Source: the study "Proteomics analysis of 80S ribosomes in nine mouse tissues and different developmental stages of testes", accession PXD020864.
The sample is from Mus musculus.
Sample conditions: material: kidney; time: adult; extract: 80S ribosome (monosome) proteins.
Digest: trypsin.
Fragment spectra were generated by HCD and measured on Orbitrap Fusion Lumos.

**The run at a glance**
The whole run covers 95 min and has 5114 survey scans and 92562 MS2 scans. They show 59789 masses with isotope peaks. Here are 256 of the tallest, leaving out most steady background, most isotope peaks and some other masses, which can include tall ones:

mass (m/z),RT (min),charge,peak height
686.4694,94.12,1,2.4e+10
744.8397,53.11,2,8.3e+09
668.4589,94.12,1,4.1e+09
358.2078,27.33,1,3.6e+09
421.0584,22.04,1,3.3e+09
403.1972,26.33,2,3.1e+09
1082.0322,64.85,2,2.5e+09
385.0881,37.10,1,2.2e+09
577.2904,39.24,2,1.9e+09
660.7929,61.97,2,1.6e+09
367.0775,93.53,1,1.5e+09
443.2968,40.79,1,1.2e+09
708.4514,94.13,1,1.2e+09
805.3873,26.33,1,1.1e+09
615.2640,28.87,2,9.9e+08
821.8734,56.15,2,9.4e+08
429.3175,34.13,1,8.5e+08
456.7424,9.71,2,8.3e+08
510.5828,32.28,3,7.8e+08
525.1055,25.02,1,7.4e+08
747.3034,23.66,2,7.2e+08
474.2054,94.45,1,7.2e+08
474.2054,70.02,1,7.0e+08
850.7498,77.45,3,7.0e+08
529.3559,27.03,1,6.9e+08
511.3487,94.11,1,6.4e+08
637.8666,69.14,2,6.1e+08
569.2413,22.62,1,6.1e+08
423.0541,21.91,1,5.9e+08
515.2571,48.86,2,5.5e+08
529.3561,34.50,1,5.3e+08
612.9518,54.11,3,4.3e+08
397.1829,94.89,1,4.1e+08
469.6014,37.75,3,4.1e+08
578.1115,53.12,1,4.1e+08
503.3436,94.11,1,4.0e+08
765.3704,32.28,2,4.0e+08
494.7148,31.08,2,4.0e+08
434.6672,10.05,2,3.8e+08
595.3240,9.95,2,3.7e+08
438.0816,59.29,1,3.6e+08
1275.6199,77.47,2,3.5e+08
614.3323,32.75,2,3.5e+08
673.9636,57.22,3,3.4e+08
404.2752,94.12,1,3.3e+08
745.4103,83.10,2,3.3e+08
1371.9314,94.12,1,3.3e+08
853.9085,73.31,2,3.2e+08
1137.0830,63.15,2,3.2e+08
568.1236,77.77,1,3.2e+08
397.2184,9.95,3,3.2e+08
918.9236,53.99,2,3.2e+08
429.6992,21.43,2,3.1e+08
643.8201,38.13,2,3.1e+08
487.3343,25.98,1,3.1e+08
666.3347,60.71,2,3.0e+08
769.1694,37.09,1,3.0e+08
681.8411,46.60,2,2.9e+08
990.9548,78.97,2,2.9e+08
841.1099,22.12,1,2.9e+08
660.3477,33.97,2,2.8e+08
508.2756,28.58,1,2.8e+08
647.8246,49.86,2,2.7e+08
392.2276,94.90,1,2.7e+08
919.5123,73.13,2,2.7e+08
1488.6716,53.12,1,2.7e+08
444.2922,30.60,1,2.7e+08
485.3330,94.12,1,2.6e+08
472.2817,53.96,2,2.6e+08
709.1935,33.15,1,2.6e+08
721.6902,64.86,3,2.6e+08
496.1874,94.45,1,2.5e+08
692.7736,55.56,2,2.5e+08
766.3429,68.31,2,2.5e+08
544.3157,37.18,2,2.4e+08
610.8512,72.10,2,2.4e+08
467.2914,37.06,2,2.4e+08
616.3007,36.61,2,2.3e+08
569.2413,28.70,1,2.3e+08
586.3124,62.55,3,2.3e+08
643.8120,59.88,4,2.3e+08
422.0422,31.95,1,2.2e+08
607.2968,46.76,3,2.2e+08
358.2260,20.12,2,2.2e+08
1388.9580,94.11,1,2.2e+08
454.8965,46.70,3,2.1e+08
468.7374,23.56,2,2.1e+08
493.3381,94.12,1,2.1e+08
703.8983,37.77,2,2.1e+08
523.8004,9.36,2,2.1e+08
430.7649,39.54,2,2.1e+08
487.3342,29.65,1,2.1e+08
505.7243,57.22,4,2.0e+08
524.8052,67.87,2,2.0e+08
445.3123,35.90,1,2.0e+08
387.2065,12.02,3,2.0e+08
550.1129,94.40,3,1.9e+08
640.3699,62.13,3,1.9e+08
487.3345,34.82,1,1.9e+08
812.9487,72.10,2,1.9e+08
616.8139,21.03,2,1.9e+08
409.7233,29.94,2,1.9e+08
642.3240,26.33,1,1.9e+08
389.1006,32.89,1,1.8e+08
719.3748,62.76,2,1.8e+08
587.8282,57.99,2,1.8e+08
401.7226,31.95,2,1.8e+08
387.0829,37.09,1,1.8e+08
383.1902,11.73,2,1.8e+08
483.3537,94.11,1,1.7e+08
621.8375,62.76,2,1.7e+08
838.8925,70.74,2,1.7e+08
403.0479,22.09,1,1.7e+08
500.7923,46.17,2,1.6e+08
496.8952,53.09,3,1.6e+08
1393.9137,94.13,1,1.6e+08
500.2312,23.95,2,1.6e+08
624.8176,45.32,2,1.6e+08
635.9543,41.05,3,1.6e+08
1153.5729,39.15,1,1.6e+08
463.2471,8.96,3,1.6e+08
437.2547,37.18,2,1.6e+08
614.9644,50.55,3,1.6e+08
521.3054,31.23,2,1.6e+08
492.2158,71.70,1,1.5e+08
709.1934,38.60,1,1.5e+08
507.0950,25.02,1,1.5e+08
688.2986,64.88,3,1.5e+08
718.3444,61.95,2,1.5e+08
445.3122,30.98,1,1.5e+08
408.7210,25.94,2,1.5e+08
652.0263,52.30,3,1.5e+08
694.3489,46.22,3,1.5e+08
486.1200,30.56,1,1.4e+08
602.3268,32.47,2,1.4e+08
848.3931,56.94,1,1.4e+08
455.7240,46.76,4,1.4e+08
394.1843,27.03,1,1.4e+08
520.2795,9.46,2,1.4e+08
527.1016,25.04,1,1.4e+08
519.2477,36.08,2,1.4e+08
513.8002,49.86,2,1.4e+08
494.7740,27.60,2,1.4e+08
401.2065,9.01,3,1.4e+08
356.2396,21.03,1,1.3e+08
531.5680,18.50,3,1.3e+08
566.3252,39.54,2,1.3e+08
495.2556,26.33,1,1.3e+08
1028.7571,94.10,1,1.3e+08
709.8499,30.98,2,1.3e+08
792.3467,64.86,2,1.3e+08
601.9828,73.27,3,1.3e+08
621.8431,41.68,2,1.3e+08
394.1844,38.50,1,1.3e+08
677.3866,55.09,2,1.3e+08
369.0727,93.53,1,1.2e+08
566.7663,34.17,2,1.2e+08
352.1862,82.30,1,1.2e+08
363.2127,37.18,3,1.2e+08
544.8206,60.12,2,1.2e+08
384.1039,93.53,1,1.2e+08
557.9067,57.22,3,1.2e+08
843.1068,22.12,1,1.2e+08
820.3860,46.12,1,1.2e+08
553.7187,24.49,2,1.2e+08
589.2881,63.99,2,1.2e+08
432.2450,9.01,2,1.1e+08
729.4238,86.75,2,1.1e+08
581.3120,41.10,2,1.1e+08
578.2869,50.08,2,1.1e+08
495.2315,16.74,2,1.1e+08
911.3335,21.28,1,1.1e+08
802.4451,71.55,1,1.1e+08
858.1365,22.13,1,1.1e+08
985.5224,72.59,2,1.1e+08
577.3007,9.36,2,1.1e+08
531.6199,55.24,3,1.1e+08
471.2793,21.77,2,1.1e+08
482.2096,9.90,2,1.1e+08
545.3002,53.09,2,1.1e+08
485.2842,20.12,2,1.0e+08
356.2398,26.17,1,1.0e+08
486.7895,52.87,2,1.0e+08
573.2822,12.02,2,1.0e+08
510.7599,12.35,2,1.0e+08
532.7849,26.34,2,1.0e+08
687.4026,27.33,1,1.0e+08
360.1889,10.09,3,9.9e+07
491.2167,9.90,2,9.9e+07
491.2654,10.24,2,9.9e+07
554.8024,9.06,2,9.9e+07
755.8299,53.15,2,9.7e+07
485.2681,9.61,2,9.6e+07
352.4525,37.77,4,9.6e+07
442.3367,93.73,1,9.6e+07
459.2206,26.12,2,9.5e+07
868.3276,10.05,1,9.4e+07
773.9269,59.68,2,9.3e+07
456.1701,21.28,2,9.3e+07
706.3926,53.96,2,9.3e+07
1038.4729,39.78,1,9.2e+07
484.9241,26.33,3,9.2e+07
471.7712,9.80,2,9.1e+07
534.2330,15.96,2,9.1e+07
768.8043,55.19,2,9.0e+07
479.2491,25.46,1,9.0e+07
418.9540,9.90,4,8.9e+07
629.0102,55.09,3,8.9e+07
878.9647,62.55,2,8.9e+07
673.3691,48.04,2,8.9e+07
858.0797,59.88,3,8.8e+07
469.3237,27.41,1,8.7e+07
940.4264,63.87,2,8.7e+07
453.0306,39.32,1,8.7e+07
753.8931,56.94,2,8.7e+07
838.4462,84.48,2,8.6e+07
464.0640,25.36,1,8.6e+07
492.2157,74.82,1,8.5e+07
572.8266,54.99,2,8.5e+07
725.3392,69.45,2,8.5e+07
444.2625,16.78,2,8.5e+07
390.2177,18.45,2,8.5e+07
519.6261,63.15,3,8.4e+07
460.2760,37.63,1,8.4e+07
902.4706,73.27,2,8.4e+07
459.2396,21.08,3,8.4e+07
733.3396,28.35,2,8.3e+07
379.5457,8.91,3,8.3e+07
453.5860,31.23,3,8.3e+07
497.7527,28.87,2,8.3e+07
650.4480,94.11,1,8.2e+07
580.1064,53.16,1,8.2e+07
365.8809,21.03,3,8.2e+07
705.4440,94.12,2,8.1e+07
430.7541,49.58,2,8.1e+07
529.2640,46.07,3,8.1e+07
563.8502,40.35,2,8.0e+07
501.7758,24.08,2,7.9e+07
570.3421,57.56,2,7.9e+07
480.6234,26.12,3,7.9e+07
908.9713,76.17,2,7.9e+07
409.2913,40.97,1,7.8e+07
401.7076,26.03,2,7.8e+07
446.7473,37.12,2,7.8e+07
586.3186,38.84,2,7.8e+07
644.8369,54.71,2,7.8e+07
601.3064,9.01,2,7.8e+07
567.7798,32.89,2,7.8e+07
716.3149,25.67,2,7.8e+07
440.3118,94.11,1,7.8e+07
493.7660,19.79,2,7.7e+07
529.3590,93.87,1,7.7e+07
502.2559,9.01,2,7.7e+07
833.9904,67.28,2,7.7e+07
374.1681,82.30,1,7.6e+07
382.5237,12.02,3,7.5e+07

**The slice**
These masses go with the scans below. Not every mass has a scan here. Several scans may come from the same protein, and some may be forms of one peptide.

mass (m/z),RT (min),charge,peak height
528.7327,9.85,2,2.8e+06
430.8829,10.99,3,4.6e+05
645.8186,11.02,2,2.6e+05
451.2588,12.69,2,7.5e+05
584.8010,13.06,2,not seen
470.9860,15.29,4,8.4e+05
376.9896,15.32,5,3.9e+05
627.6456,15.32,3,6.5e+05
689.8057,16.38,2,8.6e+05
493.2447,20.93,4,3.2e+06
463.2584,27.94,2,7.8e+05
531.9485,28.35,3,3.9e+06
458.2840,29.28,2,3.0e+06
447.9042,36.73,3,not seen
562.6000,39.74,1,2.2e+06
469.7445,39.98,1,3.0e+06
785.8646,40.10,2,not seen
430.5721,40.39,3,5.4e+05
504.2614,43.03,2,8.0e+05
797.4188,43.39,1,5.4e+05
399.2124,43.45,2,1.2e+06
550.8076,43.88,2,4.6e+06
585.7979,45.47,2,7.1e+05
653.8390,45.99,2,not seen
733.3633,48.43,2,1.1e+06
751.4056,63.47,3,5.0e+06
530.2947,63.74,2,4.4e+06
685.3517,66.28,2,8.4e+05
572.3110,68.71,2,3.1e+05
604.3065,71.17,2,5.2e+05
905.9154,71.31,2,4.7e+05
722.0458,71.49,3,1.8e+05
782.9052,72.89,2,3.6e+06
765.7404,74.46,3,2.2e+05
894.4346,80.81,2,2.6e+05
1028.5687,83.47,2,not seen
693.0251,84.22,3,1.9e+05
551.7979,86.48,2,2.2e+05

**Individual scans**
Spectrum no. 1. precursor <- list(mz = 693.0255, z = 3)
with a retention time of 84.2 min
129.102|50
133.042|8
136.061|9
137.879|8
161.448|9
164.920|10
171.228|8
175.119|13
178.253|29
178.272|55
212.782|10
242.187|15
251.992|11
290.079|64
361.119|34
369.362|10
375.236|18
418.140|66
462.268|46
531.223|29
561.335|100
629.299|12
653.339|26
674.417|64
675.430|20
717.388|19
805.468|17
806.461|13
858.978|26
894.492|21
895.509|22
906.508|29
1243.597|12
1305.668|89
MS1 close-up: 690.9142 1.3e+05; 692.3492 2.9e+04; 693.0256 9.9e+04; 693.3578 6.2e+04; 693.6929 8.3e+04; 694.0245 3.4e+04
Matches:
* [+43.0058]-DMAGLLKPAAC[+57.0215]TMLVSSLR, 90%
Matched peaks: y1 = 175.119 | y3 = 375.236 | y4 = 462.268 | y5 = 561.335 | y6 = 674.417 | y7 = 805.468 | y8 = 906.508 | y12 = 1305.668 | y12 2+ = 653.339 | y13 2+ = 717.388 | y16 2+ = 858.978 | y17 2+ = 894.492 | b2 = 290.079 | b3 = 361.119 | b4 = 418.140 | b5 = 531.223 | LK internal = 242.187 | C(cam) immonium = 133.042

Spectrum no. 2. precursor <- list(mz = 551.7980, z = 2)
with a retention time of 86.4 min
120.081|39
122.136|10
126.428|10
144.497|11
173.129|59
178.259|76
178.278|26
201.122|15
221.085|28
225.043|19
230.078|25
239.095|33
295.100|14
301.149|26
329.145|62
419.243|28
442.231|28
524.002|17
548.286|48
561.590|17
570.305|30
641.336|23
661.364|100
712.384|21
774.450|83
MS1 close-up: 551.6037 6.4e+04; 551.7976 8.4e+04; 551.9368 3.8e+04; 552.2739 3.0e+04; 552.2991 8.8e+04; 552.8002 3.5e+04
Matches:
* [+43.0058]-ADVLLEPFR, 85%
* another sequence or form, 15%
Matched peaks: y3 = 419.243 | y4 = 548.286 | y5 = 661.364 | y6 = 774.450 | b2 = 230.078 | b3 = 329.145 | b4 = 442.231 | a3 = 301.149 | F immonium = 120.081

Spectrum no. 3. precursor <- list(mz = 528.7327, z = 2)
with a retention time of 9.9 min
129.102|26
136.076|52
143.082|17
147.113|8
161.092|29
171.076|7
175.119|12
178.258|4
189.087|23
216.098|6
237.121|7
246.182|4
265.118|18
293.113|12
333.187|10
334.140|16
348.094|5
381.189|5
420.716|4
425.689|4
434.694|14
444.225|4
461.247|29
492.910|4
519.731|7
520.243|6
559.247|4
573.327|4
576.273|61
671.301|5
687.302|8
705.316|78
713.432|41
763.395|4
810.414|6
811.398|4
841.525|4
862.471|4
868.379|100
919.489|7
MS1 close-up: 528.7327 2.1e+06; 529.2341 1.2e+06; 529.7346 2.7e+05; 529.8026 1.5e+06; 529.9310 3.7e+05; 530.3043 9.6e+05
Matches:
* STYEDQSAR, 99%
Matched peaks: y1 = 175.119 | y3 = 333.187 | y4 = 461.247 | y5 = 576.273 | y6 = 705.316 | y7 = 868.379 | y7 2+ = 434.694 | b2 = 189.087 | y4-NH3 = 444.225 | y5-NH3 = 559.247 | y6-H2O = 687.302 | y7-H2O 2+ = 425.689 | b2-H2O = 171.076 | b3-H2O = 334.140 | a2 = 161.092 | precursor-H2O 2+ = 519.731 | QS internal = 216.098 | TY-CO internal = 237.121 | TY internal = 265.118 | YE internal = 293.113 | Y immonium = 136.076

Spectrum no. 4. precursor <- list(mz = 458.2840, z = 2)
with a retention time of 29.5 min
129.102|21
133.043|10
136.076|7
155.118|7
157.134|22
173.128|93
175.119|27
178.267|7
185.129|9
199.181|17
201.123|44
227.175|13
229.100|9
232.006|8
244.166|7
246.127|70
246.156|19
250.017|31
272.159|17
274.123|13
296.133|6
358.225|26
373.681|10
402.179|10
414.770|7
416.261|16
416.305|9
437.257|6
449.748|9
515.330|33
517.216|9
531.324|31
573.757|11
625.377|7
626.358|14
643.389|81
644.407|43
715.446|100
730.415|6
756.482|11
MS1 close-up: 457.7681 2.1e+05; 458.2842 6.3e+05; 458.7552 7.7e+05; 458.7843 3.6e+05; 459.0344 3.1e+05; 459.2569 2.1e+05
Matches:
* SLALDLKR, 99%
Matched peaks: y1 = 175.119 | y3 = 416.305 | y4 = 531.324 | y5 = 644.407 | y6 = 715.446 | y6 2+ = 358.225 | y7 2+ = 414.770 | b2 = 201.123 | b3 = 272.159 | a2 = 173.128 | a3 = 244.166 | LA-CO internal = 157.134 | LA internal = 185.129
Probable second peptide in the scan: C[+57.0215]LQVLQR, 2+, precursor 458.76. Ions: b2 = 274.123 | b3 = 402.179 | y3 = 416.261 | y4 = 515.330 | y5 = 643.389

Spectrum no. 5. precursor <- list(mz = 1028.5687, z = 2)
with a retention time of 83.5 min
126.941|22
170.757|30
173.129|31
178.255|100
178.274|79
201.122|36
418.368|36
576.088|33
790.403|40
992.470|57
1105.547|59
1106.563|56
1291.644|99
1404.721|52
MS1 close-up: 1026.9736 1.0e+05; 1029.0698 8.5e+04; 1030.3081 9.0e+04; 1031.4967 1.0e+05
Matches:
* SLQPLLISVLSDSTASPTAR, 90%
Matched peaks: y8 = 790.403 | y10 = 992.470 | y11 = 1105.547 | y13 = 1291.644 | y14 = 1404.721 | b2 = 201.122 | a2 = 173.129

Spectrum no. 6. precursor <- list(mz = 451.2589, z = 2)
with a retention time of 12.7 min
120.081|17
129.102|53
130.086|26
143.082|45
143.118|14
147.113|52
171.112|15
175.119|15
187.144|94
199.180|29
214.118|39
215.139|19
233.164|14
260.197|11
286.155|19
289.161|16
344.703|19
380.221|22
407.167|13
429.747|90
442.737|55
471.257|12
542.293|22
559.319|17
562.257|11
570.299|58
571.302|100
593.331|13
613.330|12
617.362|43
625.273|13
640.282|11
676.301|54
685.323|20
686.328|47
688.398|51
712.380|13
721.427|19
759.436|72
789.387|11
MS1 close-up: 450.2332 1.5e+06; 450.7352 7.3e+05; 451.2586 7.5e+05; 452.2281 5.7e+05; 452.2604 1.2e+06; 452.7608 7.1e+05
Matches:
* [+43.0058]-VAAGDKVAK, 80%
* another sequence or form, 20%
Matched peaks: y1 = 147.113 | y6 = 617.362 | y7 = 688.398 | y7 2+ = 344.703 | y8 = 759.436 | y8 2+ = 380.221 | b1 = 143.082 | b2 = 214.118 | y1-H2O = 129.102 | y1-NH3 = 130.086

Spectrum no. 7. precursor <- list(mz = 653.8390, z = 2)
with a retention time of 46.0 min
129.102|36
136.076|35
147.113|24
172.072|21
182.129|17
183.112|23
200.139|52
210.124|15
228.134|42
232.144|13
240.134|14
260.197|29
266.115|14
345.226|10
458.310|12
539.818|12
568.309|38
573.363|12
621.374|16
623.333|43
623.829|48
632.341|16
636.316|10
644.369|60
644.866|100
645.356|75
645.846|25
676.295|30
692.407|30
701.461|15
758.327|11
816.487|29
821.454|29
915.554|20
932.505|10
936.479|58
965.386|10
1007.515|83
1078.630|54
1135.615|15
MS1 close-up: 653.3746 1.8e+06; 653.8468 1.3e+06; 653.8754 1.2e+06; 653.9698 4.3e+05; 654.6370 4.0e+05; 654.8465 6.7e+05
Matches:
* [+43.0058]-QKADEAYLIGR, 80%
* another sequence or form, 20%
Matched peaks: y2 = 232.144 | y3 = 345.226 | y4 = 458.310 | y5 = 621.374 | y6 = 692.407 | y7 = 821.454 | y8 = 936.479 | y9 = 1007.515 | y10 = 1135.615 | y10 2+ = 568.309 | b1 = 172.072 | Y immonium = 136.076

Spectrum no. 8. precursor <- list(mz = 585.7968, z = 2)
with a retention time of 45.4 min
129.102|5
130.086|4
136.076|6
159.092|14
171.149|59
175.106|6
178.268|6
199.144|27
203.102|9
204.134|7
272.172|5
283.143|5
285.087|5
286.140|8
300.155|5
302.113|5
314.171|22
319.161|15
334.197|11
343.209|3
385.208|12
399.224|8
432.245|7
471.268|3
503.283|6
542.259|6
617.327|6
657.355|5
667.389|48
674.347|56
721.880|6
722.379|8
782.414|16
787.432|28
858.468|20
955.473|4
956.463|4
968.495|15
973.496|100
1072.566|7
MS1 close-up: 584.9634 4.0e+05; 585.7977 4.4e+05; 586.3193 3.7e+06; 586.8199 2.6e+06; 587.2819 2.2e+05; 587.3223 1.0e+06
Matches:
* TTWDPVQAPR, 99%
Matched peaks: y2 = 272.172 | y3 = 343.209 | y4 = 471.268 | y6 = 667.389 | y6 2+ = 334.197 | y7 = 782.414 | y8 = 968.495 | b2 = 203.102 | a2 = 175.106 | W immonium = 159.092
Probable second peptide in the scan: VVDALGNAIDGK, 2+, precursor 586.32. Ions: b2 = 199.144 | y2 = 204.134 | b3 = 314.171 | y3 = 319.161 | b4 = 385.208 | y4 = 432.245 | y5 = 503.283 | y6 = 617.327 | y7 = 674.347 | y8 = 787.432 | y9 = 858.468 | y10 = 973.496 | y11 = 1072.566

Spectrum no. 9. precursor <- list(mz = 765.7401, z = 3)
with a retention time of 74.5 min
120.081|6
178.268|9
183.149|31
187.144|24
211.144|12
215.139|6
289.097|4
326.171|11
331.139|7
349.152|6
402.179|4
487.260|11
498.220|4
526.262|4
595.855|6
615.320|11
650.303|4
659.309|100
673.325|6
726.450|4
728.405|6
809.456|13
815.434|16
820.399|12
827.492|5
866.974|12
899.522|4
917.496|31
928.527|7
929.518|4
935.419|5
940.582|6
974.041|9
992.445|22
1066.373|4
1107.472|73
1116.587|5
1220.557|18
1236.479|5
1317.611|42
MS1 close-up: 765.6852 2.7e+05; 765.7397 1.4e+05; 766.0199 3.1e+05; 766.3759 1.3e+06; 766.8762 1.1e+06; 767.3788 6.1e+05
Matches:
* [+43.0058]-ASFITDGEQLPSPRPAPLLSR, 25%
* another sequence or form, 75%
Matched peaks: y11 2+ = 595.855 | y15 2+ = 809.456 | y16 2+ = 866.974 | y17 2+ = 917.496 | y18 2+ = 974.041 | b3 = 349.152 | b9 = 992.445 | b3-H2O = 331.139 | F immonium = 120.081

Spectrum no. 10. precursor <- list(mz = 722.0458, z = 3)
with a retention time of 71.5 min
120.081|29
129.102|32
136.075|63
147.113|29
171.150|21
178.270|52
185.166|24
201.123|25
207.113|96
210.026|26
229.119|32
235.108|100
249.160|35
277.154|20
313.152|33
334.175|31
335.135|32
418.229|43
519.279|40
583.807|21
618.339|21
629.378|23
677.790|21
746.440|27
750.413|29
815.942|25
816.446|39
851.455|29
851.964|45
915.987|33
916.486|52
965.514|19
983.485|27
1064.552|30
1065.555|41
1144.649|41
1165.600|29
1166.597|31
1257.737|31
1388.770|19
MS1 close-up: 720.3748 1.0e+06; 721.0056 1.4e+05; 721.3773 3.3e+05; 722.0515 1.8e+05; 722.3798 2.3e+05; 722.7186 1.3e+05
Matches:
* AYVEANQMLGDLIKVTPSSK, 99%
Matched peaks: y1 = 147.113 | y4 = 418.229 | y5 = 519.279 | y6 = 618.339 | y7 = 746.440 | y11 = 1144.649 | y12 = 1257.737 | y12 2+ = 629.378 | y13 = 1388.770 | y15 2+ = 815.942 | y16 2+ = 851.455 | y17 2+ = 915.987 | y18 2+ = 965.514 | b2 = 235.108 | b3 = 334.175 | y1-H2O = 129.102 | y14-NH3 2+ = 750.413 | a2 = 207.113 | VT internal = 201.123 | VE internal = 229.119 | Y immonium = 136.075 | y15 2+ isotope = 816.446 | y16 2+ isotope = 851.964 | y17 2+ isotope = 916.486

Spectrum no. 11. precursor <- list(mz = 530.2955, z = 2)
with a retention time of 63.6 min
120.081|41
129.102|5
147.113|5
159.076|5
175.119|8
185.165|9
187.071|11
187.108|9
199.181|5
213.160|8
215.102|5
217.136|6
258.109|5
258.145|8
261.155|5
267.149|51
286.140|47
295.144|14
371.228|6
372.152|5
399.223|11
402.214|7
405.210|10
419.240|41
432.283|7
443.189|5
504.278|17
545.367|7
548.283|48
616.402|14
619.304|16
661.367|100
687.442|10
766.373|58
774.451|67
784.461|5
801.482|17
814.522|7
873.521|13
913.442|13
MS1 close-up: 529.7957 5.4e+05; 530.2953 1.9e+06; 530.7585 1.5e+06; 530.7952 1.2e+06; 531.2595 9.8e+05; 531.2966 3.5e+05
Against scan 2, this peptide measures about 43.01 Da lighter. Recurring here: scan 2's y3, y4, y5 and y6. Moved by the same mass: that scan's b2 to 187.071, b3 to 286.140, b4 to 399.223.
Matches:
* ADVLLEPFR, 99%
Matched peaks: y1 = 175.119 | y3 = 419.240 | y4 = 548.283 | y5 = 661.367 | y6 = 774.451 | y7 = 873.521 | b2 = 187.071 | b3 = 286.140 | b4 = 399.223 | y3-NH3 = 402.214 | a2 = 159.076 | a3 = 258.145 | a4 = 371.228 | VL-CO internal = 185.165 | DV-CO internal = 187.108 | VL internal = 213.160 | DV internal = 215.102 | F immonium = 120.081
Probable second peptide in the scan: FFFDVGSNK, 2+, precursor 530.76. Ions: y1 = 147.113 | y2 = 261.155 | b2 = 295.144 | y4 = 405.210 | y5 = 504.278 | y6 = 619.304 | y7 = 766.373 | y8 = 913.442

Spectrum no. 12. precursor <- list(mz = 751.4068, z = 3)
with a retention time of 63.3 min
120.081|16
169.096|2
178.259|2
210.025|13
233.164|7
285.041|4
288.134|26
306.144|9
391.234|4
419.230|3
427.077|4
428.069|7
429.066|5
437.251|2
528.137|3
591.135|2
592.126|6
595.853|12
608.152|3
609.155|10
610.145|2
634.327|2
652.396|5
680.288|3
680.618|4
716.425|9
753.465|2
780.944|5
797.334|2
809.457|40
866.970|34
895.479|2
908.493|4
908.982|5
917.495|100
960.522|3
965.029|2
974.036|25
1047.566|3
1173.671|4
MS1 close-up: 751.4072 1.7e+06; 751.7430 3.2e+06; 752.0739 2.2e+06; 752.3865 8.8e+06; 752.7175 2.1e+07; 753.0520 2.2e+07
Matches:
* ASFITDGEQLPSPRPAPLLSR, 99%
Matched peaks: y7 = 753.465 | y11 2+ = 595.853 | y12 2+ = 652.396 | y13 2+ = 716.425 | y14 2+ = 780.944 | y15 2+ = 809.457 | y16 2+ = 866.970 | y17 2+ = 917.495 | y18 2+ = 974.036 | y19 2+ = 1047.566 | b3 = 306.144 | b4 = 419.230 | y11-NH3 = 1173.671 | y17-H2O 2+ = 908.493 | y17-NH3 2+ = 908.982 | y18-H2O 2+ = 965.029 | b3-H2O = 288.134 | a4 = 391.234 | PA internal = 169.096 | F immonium = 120.081

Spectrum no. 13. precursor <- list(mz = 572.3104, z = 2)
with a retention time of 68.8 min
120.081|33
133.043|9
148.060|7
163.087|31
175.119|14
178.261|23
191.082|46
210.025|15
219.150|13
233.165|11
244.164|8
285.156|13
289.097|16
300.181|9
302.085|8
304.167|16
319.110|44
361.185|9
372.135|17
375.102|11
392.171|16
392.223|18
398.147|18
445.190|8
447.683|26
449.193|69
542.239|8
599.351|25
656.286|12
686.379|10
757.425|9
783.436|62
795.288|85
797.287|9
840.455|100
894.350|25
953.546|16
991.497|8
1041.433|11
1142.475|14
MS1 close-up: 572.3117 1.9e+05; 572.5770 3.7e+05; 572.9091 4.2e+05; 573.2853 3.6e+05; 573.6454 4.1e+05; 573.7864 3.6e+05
Matches:
* [+43.0058]-FIGPSPEVVR, 90%
Matched peaks: y1 = 175.119 | y5 = 599.351 | y5 2+ = 300.181 | y6 = 686.379 | y7 = 783.436 | y7 2+ = 392.223 | y8 = 840.455 | y9 = 953.546 | b1 = 191.082 | b2 = 304.167 | b3 = 361.185 | a1 = 163.087 | F immonium = 120.081

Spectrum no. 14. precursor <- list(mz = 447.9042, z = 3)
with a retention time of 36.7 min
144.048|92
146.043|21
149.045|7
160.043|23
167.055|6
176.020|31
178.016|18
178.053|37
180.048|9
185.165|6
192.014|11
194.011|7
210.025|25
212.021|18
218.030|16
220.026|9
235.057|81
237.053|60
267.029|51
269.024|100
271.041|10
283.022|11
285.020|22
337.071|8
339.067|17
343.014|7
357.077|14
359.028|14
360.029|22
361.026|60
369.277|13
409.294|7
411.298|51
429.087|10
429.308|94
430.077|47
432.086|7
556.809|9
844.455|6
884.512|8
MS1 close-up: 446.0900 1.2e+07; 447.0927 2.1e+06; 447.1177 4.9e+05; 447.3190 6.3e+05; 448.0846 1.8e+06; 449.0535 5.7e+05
Matches:
* TQPMGLWKQPR, 60%
* another sequence or form, 40%
Matched peaks: y7 = 884.512 | y9 2+ = 556.809

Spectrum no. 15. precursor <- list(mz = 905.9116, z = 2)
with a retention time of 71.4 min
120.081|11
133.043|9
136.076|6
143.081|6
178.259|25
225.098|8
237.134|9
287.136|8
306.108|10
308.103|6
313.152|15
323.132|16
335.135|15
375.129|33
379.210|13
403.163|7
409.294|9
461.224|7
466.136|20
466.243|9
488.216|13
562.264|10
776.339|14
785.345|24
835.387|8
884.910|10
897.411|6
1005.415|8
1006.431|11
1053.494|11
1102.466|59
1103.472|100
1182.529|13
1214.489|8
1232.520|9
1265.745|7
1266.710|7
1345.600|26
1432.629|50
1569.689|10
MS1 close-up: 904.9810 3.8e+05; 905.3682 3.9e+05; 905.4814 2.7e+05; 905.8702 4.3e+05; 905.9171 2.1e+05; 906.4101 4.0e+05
Matches:
* [+43.0058]-VVHSYEELEENYTR, 35%
* another sequence or form, 65%
Matched peaks: y8 = 1053.494 | y9 = 1182.529 | y10 = 1345.600 | y11 = 1432.629 | y12 = 1569.689 | y12 2+ = 785.345 | b1 = 143.081 | b3 = 379.210 | b4 = 466.243 | y12-H2O 2+ = 776.339 | precursor-NH3 2+ = 897.411 | Y immonium = 136.076

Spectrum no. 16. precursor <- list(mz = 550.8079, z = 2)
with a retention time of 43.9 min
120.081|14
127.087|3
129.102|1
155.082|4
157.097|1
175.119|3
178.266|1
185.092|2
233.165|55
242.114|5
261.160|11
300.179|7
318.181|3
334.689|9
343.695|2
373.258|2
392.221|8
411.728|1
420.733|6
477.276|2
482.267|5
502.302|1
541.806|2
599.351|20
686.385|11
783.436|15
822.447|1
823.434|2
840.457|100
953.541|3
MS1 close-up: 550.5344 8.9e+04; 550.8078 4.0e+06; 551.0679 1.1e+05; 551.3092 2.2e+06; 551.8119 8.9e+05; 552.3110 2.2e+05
Against scan 13, this peptide measures about 43.00 Da lighter. Recurring here: that scan's y1, y5, y5 2+, y6, y7, y7 2+, y8 and y9. Moved by the same mass: scan 13's b2 to 261.160, b3 to 318.181.
Matches:
* FIGPSPEVVR, 99%
Matched peaks: y1 = 175.119 | y3 = 373.258 | y4 = 502.302 | y5 = 599.351 | y5 2+ = 300.179 | y6 = 686.385 | y6 2+ = 343.695 | y7 = 783.436 | y7 2+ = 392.221 | y8 = 840.457 | y8 2+ = 420.733 | y9 = 953.541 | y9 2+ = 477.276 | b2 = 261.160 | b3 = 318.181 | y6-H2O 2+ = 334.689 | y8-H2O = 822.447 | y8-NH3 = 823.434 | y8-H2O 2+ = 411.728 | a2 = 233.165 | precursor-H2O 2+ = 541.806 | GP-CO internal = 127.087 | GP internal = 155.082 | PS-CO internal = 157.097 | PS internal = 185.092 | GPS internal = 242.114 | F immonium = 120.081

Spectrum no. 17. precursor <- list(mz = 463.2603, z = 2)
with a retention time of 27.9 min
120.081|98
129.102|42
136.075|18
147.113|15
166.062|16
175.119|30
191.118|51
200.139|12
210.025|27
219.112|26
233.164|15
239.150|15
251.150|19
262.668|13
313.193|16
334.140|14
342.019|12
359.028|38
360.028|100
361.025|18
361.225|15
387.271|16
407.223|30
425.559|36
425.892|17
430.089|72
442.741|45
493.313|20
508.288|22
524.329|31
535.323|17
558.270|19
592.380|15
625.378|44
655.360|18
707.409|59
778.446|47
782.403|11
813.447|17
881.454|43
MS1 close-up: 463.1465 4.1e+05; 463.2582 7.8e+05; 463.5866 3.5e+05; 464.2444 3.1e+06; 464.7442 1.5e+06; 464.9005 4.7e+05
Matches:
* FADVFAKK, 99%
Matched peaks: y1 = 147.113 | y4 = 493.313 | y5 = 592.380 | y6 = 707.409 | y7 = 778.446 | b2 = 219.112 | b3 = 334.140 | y1-H2O = 129.102 | a2 = 191.118 | F immonium = 120.081

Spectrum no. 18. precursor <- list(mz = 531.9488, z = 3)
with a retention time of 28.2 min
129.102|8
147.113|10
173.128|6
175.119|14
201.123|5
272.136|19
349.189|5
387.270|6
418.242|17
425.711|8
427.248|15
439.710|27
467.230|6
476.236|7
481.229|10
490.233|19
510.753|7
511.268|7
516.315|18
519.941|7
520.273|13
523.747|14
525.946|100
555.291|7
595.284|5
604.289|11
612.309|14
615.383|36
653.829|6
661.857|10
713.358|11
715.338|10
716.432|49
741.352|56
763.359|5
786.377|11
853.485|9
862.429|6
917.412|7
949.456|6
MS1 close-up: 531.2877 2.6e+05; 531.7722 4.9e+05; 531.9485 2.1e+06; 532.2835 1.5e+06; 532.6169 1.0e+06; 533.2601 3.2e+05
Matches:
* RDPSVGEHTVEVLR, 99%
Matched peaks: y1 = 175.119 | y3 = 387.270 | y4 = 516.315 | y5 = 615.383 | y6 = 716.432 | y7 = 853.485 | y7 2+ = 427.248 | y12 2+ = 661.857 | b2 = 272.136 | b5 = 555.291 | b6 = 612.309 | b7 = 741.352 | b8 2+ = 439.710 | b9 2+ = 490.233 | b11 2+ = 604.289 | b12 2+ = 653.829 | y7-H2O 2+ = 418.242 | b6-NH3 = 595.284 | b9-H2O 2+ = 481.229 | a7 = 713.358 | precursor-H2O 3+ = 525.946 | TV-CO internal = 173.128 | TV internal = 201.123

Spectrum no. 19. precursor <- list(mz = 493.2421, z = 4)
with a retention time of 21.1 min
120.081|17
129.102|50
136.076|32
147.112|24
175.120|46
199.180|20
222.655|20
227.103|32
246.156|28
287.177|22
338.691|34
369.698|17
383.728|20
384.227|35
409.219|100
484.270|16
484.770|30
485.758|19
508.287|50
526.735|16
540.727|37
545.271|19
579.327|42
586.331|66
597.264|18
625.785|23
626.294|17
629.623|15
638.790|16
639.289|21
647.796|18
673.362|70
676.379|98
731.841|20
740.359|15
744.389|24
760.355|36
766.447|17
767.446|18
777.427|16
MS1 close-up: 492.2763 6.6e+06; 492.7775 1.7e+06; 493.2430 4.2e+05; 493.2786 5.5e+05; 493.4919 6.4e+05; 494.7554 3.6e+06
Matches:
* KHNNC[+57.0215]MASHLTPAVYAR, 99%
Matched peaks: y1 = 175.120 | y2 = 246.156 | y3 = 409.219 | y4 = 508.287 | y5 = 579.327 | y6 = 676.379 | y6 2+ = 338.691 | y7 = 777.427 | b9 2+ = 540.727 | b10 2+ = 597.264 | b11 2+ = 647.796 | b13 2+ = 731.841 | b11-H2O 2+ = 638.790 | b11-NH3 2+ = 639.289 | Y immonium = 136.076

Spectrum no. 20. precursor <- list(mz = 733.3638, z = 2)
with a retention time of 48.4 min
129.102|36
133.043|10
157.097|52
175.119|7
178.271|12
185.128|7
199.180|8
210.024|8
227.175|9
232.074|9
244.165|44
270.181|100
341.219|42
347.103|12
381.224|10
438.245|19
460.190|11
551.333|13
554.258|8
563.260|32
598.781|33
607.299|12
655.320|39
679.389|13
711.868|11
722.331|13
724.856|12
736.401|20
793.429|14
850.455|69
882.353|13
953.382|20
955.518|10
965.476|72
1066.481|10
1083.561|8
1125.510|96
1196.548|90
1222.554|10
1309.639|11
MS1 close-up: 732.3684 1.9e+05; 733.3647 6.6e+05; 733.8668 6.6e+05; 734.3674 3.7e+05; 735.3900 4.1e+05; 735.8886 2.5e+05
Matches:
* [+43.0058]-IIAC[+57.0215]DGGGGALGHPK, 90%
Matched peaks: y2 = 244.165 | y3 = 381.224 | y4 = 438.245 | y5 = 551.333 | y7 = 679.389 | y8 = 736.401 | y9 = 793.429 | y10 = 850.455 | y11 = 965.476 | y12 = 1125.510 | y12 2+ = 563.260 | y13 = 1196.548 | y13 2+ = 598.781 | y14 = 1309.639 | y14 2+ = 655.320 | b1 = 157.097 | b2 = 270.181 | b3 = 341.219 | b13 = 1222.554 | y12-H2O 2+ = 554.258 | a1 = 129.102 | precursor-NH3 2+ = 724.856 | IA internal = 185.128 | AC[+57.0215] internal = 232.074 | AC[+57.0215]D internal = 347.103 | C(cam) immonium = 133.043

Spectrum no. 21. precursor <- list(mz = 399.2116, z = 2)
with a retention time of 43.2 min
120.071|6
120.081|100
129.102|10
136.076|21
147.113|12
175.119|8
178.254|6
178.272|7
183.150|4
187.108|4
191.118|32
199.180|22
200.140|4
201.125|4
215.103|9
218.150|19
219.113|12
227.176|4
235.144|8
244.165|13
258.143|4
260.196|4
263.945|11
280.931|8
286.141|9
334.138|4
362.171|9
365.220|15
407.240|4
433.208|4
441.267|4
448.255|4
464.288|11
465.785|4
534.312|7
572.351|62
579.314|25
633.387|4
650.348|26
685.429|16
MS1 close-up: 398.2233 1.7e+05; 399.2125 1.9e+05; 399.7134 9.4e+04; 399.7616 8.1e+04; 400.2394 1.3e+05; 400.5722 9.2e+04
Against scan 17, the neutral mass is about 128.10 Da lighter. Shared peaks include scan 17's b2, b3 and y1. Moved by the same mass: that scan's y4 to 365.220 (y3 here), y5 to 464.288 (y4 here), y6 to 579.314 (y5 here), y7 to 650.348 (y6 here).
Matches:
* FADVFAK, 99%
Matched peaks: y1 = 147.113 | y2 = 218.150 | y3 = 365.220 | y4 = 464.288 | y5 = 579.314 | y6 = 650.348 | b2 = 219.113 | b3 = 334.138 | b4 = 433.208 | y1-H2O = 129.102 | y2-H2O = 200.140 | y2-NH3 = 201.125 | a2 = 191.118 | DV-CO internal = 187.108 | DV internal = 215.103 | ADV internal = 286.141 | DVF internal = 362.171 | F immonium = 120.081

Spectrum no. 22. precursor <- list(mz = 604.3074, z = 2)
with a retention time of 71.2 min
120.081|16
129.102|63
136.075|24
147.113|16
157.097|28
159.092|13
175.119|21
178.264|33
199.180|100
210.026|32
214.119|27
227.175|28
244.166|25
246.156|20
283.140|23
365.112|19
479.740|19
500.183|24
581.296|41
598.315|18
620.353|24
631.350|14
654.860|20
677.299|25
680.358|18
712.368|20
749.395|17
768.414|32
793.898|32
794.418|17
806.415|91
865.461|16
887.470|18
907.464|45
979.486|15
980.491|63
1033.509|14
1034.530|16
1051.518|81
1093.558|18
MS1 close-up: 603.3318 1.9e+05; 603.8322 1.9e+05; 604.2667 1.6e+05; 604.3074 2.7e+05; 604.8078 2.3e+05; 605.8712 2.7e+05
Matches:
* [+43.0058]-LGSTGENFLAR, 85%
* another sequence or form, 15%
Matched peaks: y1 = 175.119 | y2 = 246.156 | y5 = 620.353 | y6 = 749.395 | y7 = 806.415 | y8 = 907.464 | y10 = 1051.518 | b1 = 157.097 | b2 = 214.119 | b3-H2O = 283.140 | a1 = 129.102 | F immonium = 120.081

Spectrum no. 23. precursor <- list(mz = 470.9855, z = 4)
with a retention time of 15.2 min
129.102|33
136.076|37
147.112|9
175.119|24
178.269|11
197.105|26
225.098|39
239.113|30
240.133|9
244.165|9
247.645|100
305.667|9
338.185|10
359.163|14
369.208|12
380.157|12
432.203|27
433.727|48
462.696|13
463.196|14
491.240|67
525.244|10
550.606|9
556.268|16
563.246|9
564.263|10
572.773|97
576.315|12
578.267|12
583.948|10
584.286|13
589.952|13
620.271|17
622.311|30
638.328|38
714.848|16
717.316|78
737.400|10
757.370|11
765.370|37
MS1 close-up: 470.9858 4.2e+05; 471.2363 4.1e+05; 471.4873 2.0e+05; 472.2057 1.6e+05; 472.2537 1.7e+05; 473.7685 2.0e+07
Matches:
* ITHTGQVYDEKDYRR, 99%
Matched peaks: y1 = 175.119 | y3 2+ = 247.645 | y6 2+ = 433.727 | y7 2+ = 491.240 | y9 2+ = 622.311 | y11 2+ = 714.848 | y12 2+ = 765.370 | y13 3+ = 556.268 | y14 3+ = 589.952 | b6 = 638.328 | b7 = 737.400 | b7 2+ = 369.208 | b10 2+ = 572.773 | b10-NH3 2+ = 564.263 | TH internal = 239.113 | Y immonium = 136.076

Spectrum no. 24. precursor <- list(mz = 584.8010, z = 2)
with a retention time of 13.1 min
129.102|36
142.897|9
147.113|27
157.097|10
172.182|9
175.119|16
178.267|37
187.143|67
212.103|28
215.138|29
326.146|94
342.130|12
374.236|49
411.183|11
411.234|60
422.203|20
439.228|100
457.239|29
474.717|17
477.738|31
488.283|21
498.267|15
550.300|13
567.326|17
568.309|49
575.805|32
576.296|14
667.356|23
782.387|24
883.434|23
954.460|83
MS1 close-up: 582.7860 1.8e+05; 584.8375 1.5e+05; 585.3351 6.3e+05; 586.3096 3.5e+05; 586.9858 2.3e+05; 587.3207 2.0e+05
Matches:
* TLATDSNKYR, 90%
Matched peaks: y1 = 175.119 | y5 = 667.356 | y6 = 782.387 | y7 = 883.434 | y8 = 954.460 | y8 2+ = 477.738 | b2 = 215.138 | a2 = 187.143 | precursor-H2O 2+ = 575.805 | precursor-NH3 2+ = 576.296

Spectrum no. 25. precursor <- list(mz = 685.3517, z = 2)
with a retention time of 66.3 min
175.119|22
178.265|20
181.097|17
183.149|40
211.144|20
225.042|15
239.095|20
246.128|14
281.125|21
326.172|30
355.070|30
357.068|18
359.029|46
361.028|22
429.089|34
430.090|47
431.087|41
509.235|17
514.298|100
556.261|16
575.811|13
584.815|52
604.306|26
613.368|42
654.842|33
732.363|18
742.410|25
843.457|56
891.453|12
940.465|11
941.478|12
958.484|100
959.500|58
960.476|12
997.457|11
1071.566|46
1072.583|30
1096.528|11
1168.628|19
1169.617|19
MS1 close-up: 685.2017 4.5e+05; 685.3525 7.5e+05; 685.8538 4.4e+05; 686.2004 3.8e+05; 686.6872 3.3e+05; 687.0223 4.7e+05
Matches:
* [+43.0058]-GTPLDTEVPLER, 80%
* another sequence or form, 20%
Matched peaks: y1 = 175.119 | y4 = 514.298 | y5 = 613.368 | y6 = 742.410 | y7 = 843.457 | y8 = 958.484 | y9 = 1071.566 | y10 = 1168.628 | y10 2+ = 584.815 | y8-H2O = 940.465 | y10-H2O 2+ = 575.811 | b3-H2O = 281.125 | b5-H2O = 509.235 | PL-CO internal = 183.149 | PL internal = 211.144 | PLD internal = 326.172 | PLDTE internal = 556.261

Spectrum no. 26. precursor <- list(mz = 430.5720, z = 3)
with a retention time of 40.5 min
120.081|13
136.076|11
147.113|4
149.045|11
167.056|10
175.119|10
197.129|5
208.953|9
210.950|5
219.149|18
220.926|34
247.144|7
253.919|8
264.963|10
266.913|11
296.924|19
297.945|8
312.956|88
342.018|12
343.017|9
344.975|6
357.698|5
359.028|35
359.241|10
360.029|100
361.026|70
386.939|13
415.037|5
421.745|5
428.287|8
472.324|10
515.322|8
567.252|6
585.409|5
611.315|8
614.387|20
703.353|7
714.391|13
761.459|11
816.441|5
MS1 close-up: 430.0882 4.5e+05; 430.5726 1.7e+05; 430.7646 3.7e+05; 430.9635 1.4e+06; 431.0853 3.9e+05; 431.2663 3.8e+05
Matches:
* IFALMPEKNAR, 60%
* another sequence or form, 40%
Matched peaks: y1 = 175.119 | y6 = 714.391 | y6 2+ = 357.698 | F immonium = 120.081
Probable second peptide in the scan: VFVSPLAK, 2+, precursor 430.77. Ions: y1 = 147.113 | b2 = 247.144 | y4 = 428.287 | y5 = 515.322 | y6 = 614.387 | y7 = 761.459

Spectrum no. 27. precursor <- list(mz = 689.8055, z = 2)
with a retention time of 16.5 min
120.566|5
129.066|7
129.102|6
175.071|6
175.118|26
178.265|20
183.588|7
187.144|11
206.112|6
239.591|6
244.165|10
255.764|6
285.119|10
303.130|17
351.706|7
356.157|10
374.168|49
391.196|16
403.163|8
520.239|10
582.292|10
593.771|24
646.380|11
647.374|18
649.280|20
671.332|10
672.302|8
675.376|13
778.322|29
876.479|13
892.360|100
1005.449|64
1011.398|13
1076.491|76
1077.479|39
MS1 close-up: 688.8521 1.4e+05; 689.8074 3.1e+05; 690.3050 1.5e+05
Matches:
* SSQALNEEESER, 99%
Matched peaks: y1 = 175.118 | y3 = 391.196 | y4 = 520.239 | y5 = 649.280 | y6 = 778.322 | y7 = 892.360 | y8 = 1005.449 | y9 = 1076.491 | b2 = 175.071 | b3 = 303.130 | b4 = 374.168 | y10-H2O 2+ = 593.771 | b3-H2O = 285.119 | b4-H2O = 356.157

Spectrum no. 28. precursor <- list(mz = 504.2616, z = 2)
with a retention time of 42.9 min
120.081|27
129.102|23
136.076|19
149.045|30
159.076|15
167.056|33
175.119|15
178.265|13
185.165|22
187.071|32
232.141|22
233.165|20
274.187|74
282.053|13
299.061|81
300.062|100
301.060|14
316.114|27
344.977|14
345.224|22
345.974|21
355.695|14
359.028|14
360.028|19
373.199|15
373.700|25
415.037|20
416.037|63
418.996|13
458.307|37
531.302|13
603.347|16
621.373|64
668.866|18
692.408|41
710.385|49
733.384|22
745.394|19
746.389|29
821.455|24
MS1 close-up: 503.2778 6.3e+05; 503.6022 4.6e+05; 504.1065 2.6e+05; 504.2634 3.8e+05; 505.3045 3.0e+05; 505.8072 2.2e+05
Matches:
* ADEAYLIGR, 99%
Matched peaks: y1 = 175.119 | y2 = 232.141 | y3 = 345.224 | y4 = 458.307 | y5 = 621.373 | y6 = 692.408 | y7 = 821.455 | b2 = 187.071 | b3 = 316.114 | a2 = 159.076 | Y immonium = 136.076

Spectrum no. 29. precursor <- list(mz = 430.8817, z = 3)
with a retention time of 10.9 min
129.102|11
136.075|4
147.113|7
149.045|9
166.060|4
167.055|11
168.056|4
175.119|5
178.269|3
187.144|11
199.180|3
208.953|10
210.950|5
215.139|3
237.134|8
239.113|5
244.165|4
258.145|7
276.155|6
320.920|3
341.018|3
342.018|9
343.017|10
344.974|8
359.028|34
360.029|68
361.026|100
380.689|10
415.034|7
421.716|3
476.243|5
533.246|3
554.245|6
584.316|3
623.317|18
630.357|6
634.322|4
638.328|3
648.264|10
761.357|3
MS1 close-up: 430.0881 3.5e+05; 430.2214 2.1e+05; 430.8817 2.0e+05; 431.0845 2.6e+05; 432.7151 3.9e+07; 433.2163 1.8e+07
Matches:
* ITHTGQVYDEK, 90%
Matched peaks: y1 = 147.113 | y2 = 276.155 | y4 = 554.245 | b2 = 215.139 | b6 = 638.328 | y1-H2O = 129.102 | y2-H2O = 258.145 | a2 = 187.144 | Y immonium = 136.075

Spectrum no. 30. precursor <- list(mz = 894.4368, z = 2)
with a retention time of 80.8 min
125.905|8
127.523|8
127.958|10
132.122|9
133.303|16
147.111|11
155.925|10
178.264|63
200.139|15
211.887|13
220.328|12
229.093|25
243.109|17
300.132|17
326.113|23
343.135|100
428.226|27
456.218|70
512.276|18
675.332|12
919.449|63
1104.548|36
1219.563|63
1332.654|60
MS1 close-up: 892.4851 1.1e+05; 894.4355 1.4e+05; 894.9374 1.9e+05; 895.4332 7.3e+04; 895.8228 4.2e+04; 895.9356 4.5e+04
Matches:
* [+43.0058]-GQNILDGGAPFYTTYK, 85%
* another sequence or form, 15%
Matched peaks: y1 = 147.111 | y4 = 512.276 | y5 = 675.332 | y7 = 919.449 | y10 = 1104.548 | y11 = 1219.563 | y12 = 1332.654 | b2 = 229.093 | b3 = 343.135 | b4 = 456.218 | b3-NH3 = 326.113 | a4 = 428.226 | QN internal = 243.109

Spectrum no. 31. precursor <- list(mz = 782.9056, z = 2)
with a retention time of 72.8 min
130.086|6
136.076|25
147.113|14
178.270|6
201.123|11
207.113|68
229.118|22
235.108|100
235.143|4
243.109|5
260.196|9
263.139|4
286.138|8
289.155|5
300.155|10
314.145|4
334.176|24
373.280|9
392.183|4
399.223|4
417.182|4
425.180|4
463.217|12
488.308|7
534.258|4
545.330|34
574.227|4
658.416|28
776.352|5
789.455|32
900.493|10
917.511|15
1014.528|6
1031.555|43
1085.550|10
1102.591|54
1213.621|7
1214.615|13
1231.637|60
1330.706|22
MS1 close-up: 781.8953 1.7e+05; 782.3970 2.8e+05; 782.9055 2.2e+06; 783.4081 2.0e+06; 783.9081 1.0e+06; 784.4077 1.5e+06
Compared with scan 10, the neutral mass is about 599.32 Da lighter. Recurring here: that scan's b2, b3 and y1. Moved by the same mass: scan 10's y11 to 545.330 (y5 here), y12 to 658.416 (y6 here), y13 to 789.455 (y7 here).
Matches:
* AYVEANQMLGDLIK, 99%
Matched peaks: y1 = 147.113 | y2 = 260.196 | y3 = 373.280 | y4 = 488.308 | y5 = 545.330 | y6 = 658.416 | y7 = 789.455 | y8 = 917.511 | y9 = 1031.555 | y10 = 1102.591 | y11 = 1231.637 | y12 = 1330.706 | b2 = 235.108 | b3 = 334.176 | b4 = 463.217 | b5 = 534.258 | b7 = 776.352 | y1-NH3 = 130.086 | y8-NH3 = 900.493 | y9-NH3 = 1014.528 | y11-H2O = 1213.621 | y11-NH3 = 1214.615 | a2 = 207.113 | VE-CO internal = 201.123 | VE internal = 229.118 | YV-CO internal = 235.143 | NQ internal = 243.109 | YV internal = 263.139 | LGD internal = 286.138 | VEA internal = 300.155 | ANQ internal = 314.145 | YVE internal = 392.183 | LGDL internal = 399.223 | MLGD internal = 417.182 | Y immonium = 136.076

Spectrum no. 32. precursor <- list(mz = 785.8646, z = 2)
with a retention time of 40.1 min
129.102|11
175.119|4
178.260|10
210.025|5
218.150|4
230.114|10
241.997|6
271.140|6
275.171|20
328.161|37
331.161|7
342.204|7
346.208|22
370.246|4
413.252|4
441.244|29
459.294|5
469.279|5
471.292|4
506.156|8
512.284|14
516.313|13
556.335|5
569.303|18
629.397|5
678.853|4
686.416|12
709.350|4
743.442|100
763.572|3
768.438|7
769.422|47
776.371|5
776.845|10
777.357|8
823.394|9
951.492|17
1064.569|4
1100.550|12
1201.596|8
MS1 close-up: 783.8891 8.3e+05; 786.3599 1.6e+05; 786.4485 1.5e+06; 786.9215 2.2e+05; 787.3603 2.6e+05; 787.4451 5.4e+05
Matches:
* C[+57.0215]SEEIKNYIEER as its M+1 isotope, 90%
Matched peaks: y1 = 175.119 | y5 = 709.350 | y6 = 823.394 | y7 = 951.492 | y8 = 1064.569 | b4 = 506.156 | precursor-NH3 2+ = 776.845

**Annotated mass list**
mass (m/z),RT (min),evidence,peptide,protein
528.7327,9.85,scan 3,STYEDQSAR,Ptcd3
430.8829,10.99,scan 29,ITHTGQVYDEK,Ndufs6
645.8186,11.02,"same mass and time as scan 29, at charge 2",ITHTGQVYDEK,Ndufs6
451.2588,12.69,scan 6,[+43.0058]-VAAGDKVAK (uncertain),"Pc, if the peptide is right"
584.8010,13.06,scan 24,TLATDSNKYR,Ifrd2
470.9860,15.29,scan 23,ITHTGQVYDEKDYRR,Ndufs6
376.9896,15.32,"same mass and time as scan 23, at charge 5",ITHTGQVYDEKDYRR,Ndufs6
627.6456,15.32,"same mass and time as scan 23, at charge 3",ITHTGQVYDEKDYRR,Ndufs6
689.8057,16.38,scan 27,SSQALNEEESER,Tmem176b
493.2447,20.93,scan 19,KHNNC[+57.0215]MASHLTPAVYAR,Ckmt1
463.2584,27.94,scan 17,FADVFAKK,Amacr
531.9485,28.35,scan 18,RDPSVGEHTVEVLR,Amacr
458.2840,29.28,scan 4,SLALDLKR,Amacr
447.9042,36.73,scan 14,TQPMGLWKQPR (uncertain),"Amacr, if the peptide is right"
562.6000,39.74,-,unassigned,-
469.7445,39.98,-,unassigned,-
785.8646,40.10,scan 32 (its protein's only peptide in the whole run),C[+57.0215]SEEIKNYIEER as its M+1 isotope,Gng11 (rests on one peptide)
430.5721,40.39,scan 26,IFALMPEKNAR (uncertain),"Ptcd3, if the peptide is right"
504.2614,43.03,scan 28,ADEAYLIGR,Pc
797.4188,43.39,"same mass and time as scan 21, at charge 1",FADVFAK,Amacr
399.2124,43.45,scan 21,FADVFAK,Amacr
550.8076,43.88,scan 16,FIGPSPEVVR,Pc
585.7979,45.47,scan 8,TTWDPVQAPR,Cyp2d9
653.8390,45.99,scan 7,[+43.0058]-QKADEAYLIGR (uncertain),"Pc, if the peptide is right"
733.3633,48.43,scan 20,[+43.0058]-IIAC[+57.0215]DGGGGALGHPK,Ndufs6
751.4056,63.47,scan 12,ASFITDGEQLPSPRPAPLLSR,Amacr
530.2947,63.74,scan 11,ADVLLEPFR,Amacr
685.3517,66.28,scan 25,[+43.0058]-GTPLDTEVPLER (uncertain),"Pc, if the peptide is right"
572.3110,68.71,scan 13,[+43.0058]-FIGPSPEVVR,Pc
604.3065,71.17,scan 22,[+43.0058]-LGSTGENFLAR,Amacr
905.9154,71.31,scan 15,[+43.0058]-VVHSYEELEENYTR (only a guess),"Pc, if the peptide is right"
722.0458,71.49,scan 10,AYVEANQMLGDLIKVTPSSK,Pc
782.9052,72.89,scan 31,AYVEANQMLGDLIK,Pc
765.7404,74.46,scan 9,[+43.0058]-ASFITDGEQLPSPRPAPLLSR (only a guess),"Amacr, if the peptide is right"
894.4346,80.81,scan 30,[+43.0058]-GQNILDGGAPFYTTYK,Amacr
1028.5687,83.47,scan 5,SLQPLLISVLSDSTASPTAR,Ifrd2
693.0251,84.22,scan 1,[+43.0058]-DMAGLLKPAAC[+57.0215]TMLVSSLR,Pc
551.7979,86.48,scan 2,[+43.0058]-ADVLLEPFR,Amacr

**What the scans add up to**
- Scans 1, 10, 13, 16, 28 and 31: 5 peptides of Pyruvate carboxylase, mitochondrial (Pc, Q05920). These scans cover residues 80-88, 138-147, 742-760 and 893-912 of its 1178 residues. Scans 6, 7, 15 and 25 may belong here too.
- Scans 2, 4, 11, 12, 17, 18, 21, 22 and 30: 8 peptides of Alpha-methylacyl-CoA racemase (Amacr, O09174). These scans cover residues 37-47, 51-58, 72-80, 208-223, 270-277, 312-332 and 341-354 of its 381 residues. Scans 9 and 14 may belong here too.
- Scans 5 and 24: 2 peptides of Interferon-related developmental regulator 2 (Ifrd2, Q9D8U0). These scans cover residues 161-180 and 311-320 of its 441 residues.
- Scans 20, 23 and 29: 3 peptides of NADH dehydrogenase [ubiquinone] iron-sulfur protein 6, mitochondrial (Ndufs6, P52503). These scans cover residues 31-45 and 76-90 of its 116 residues.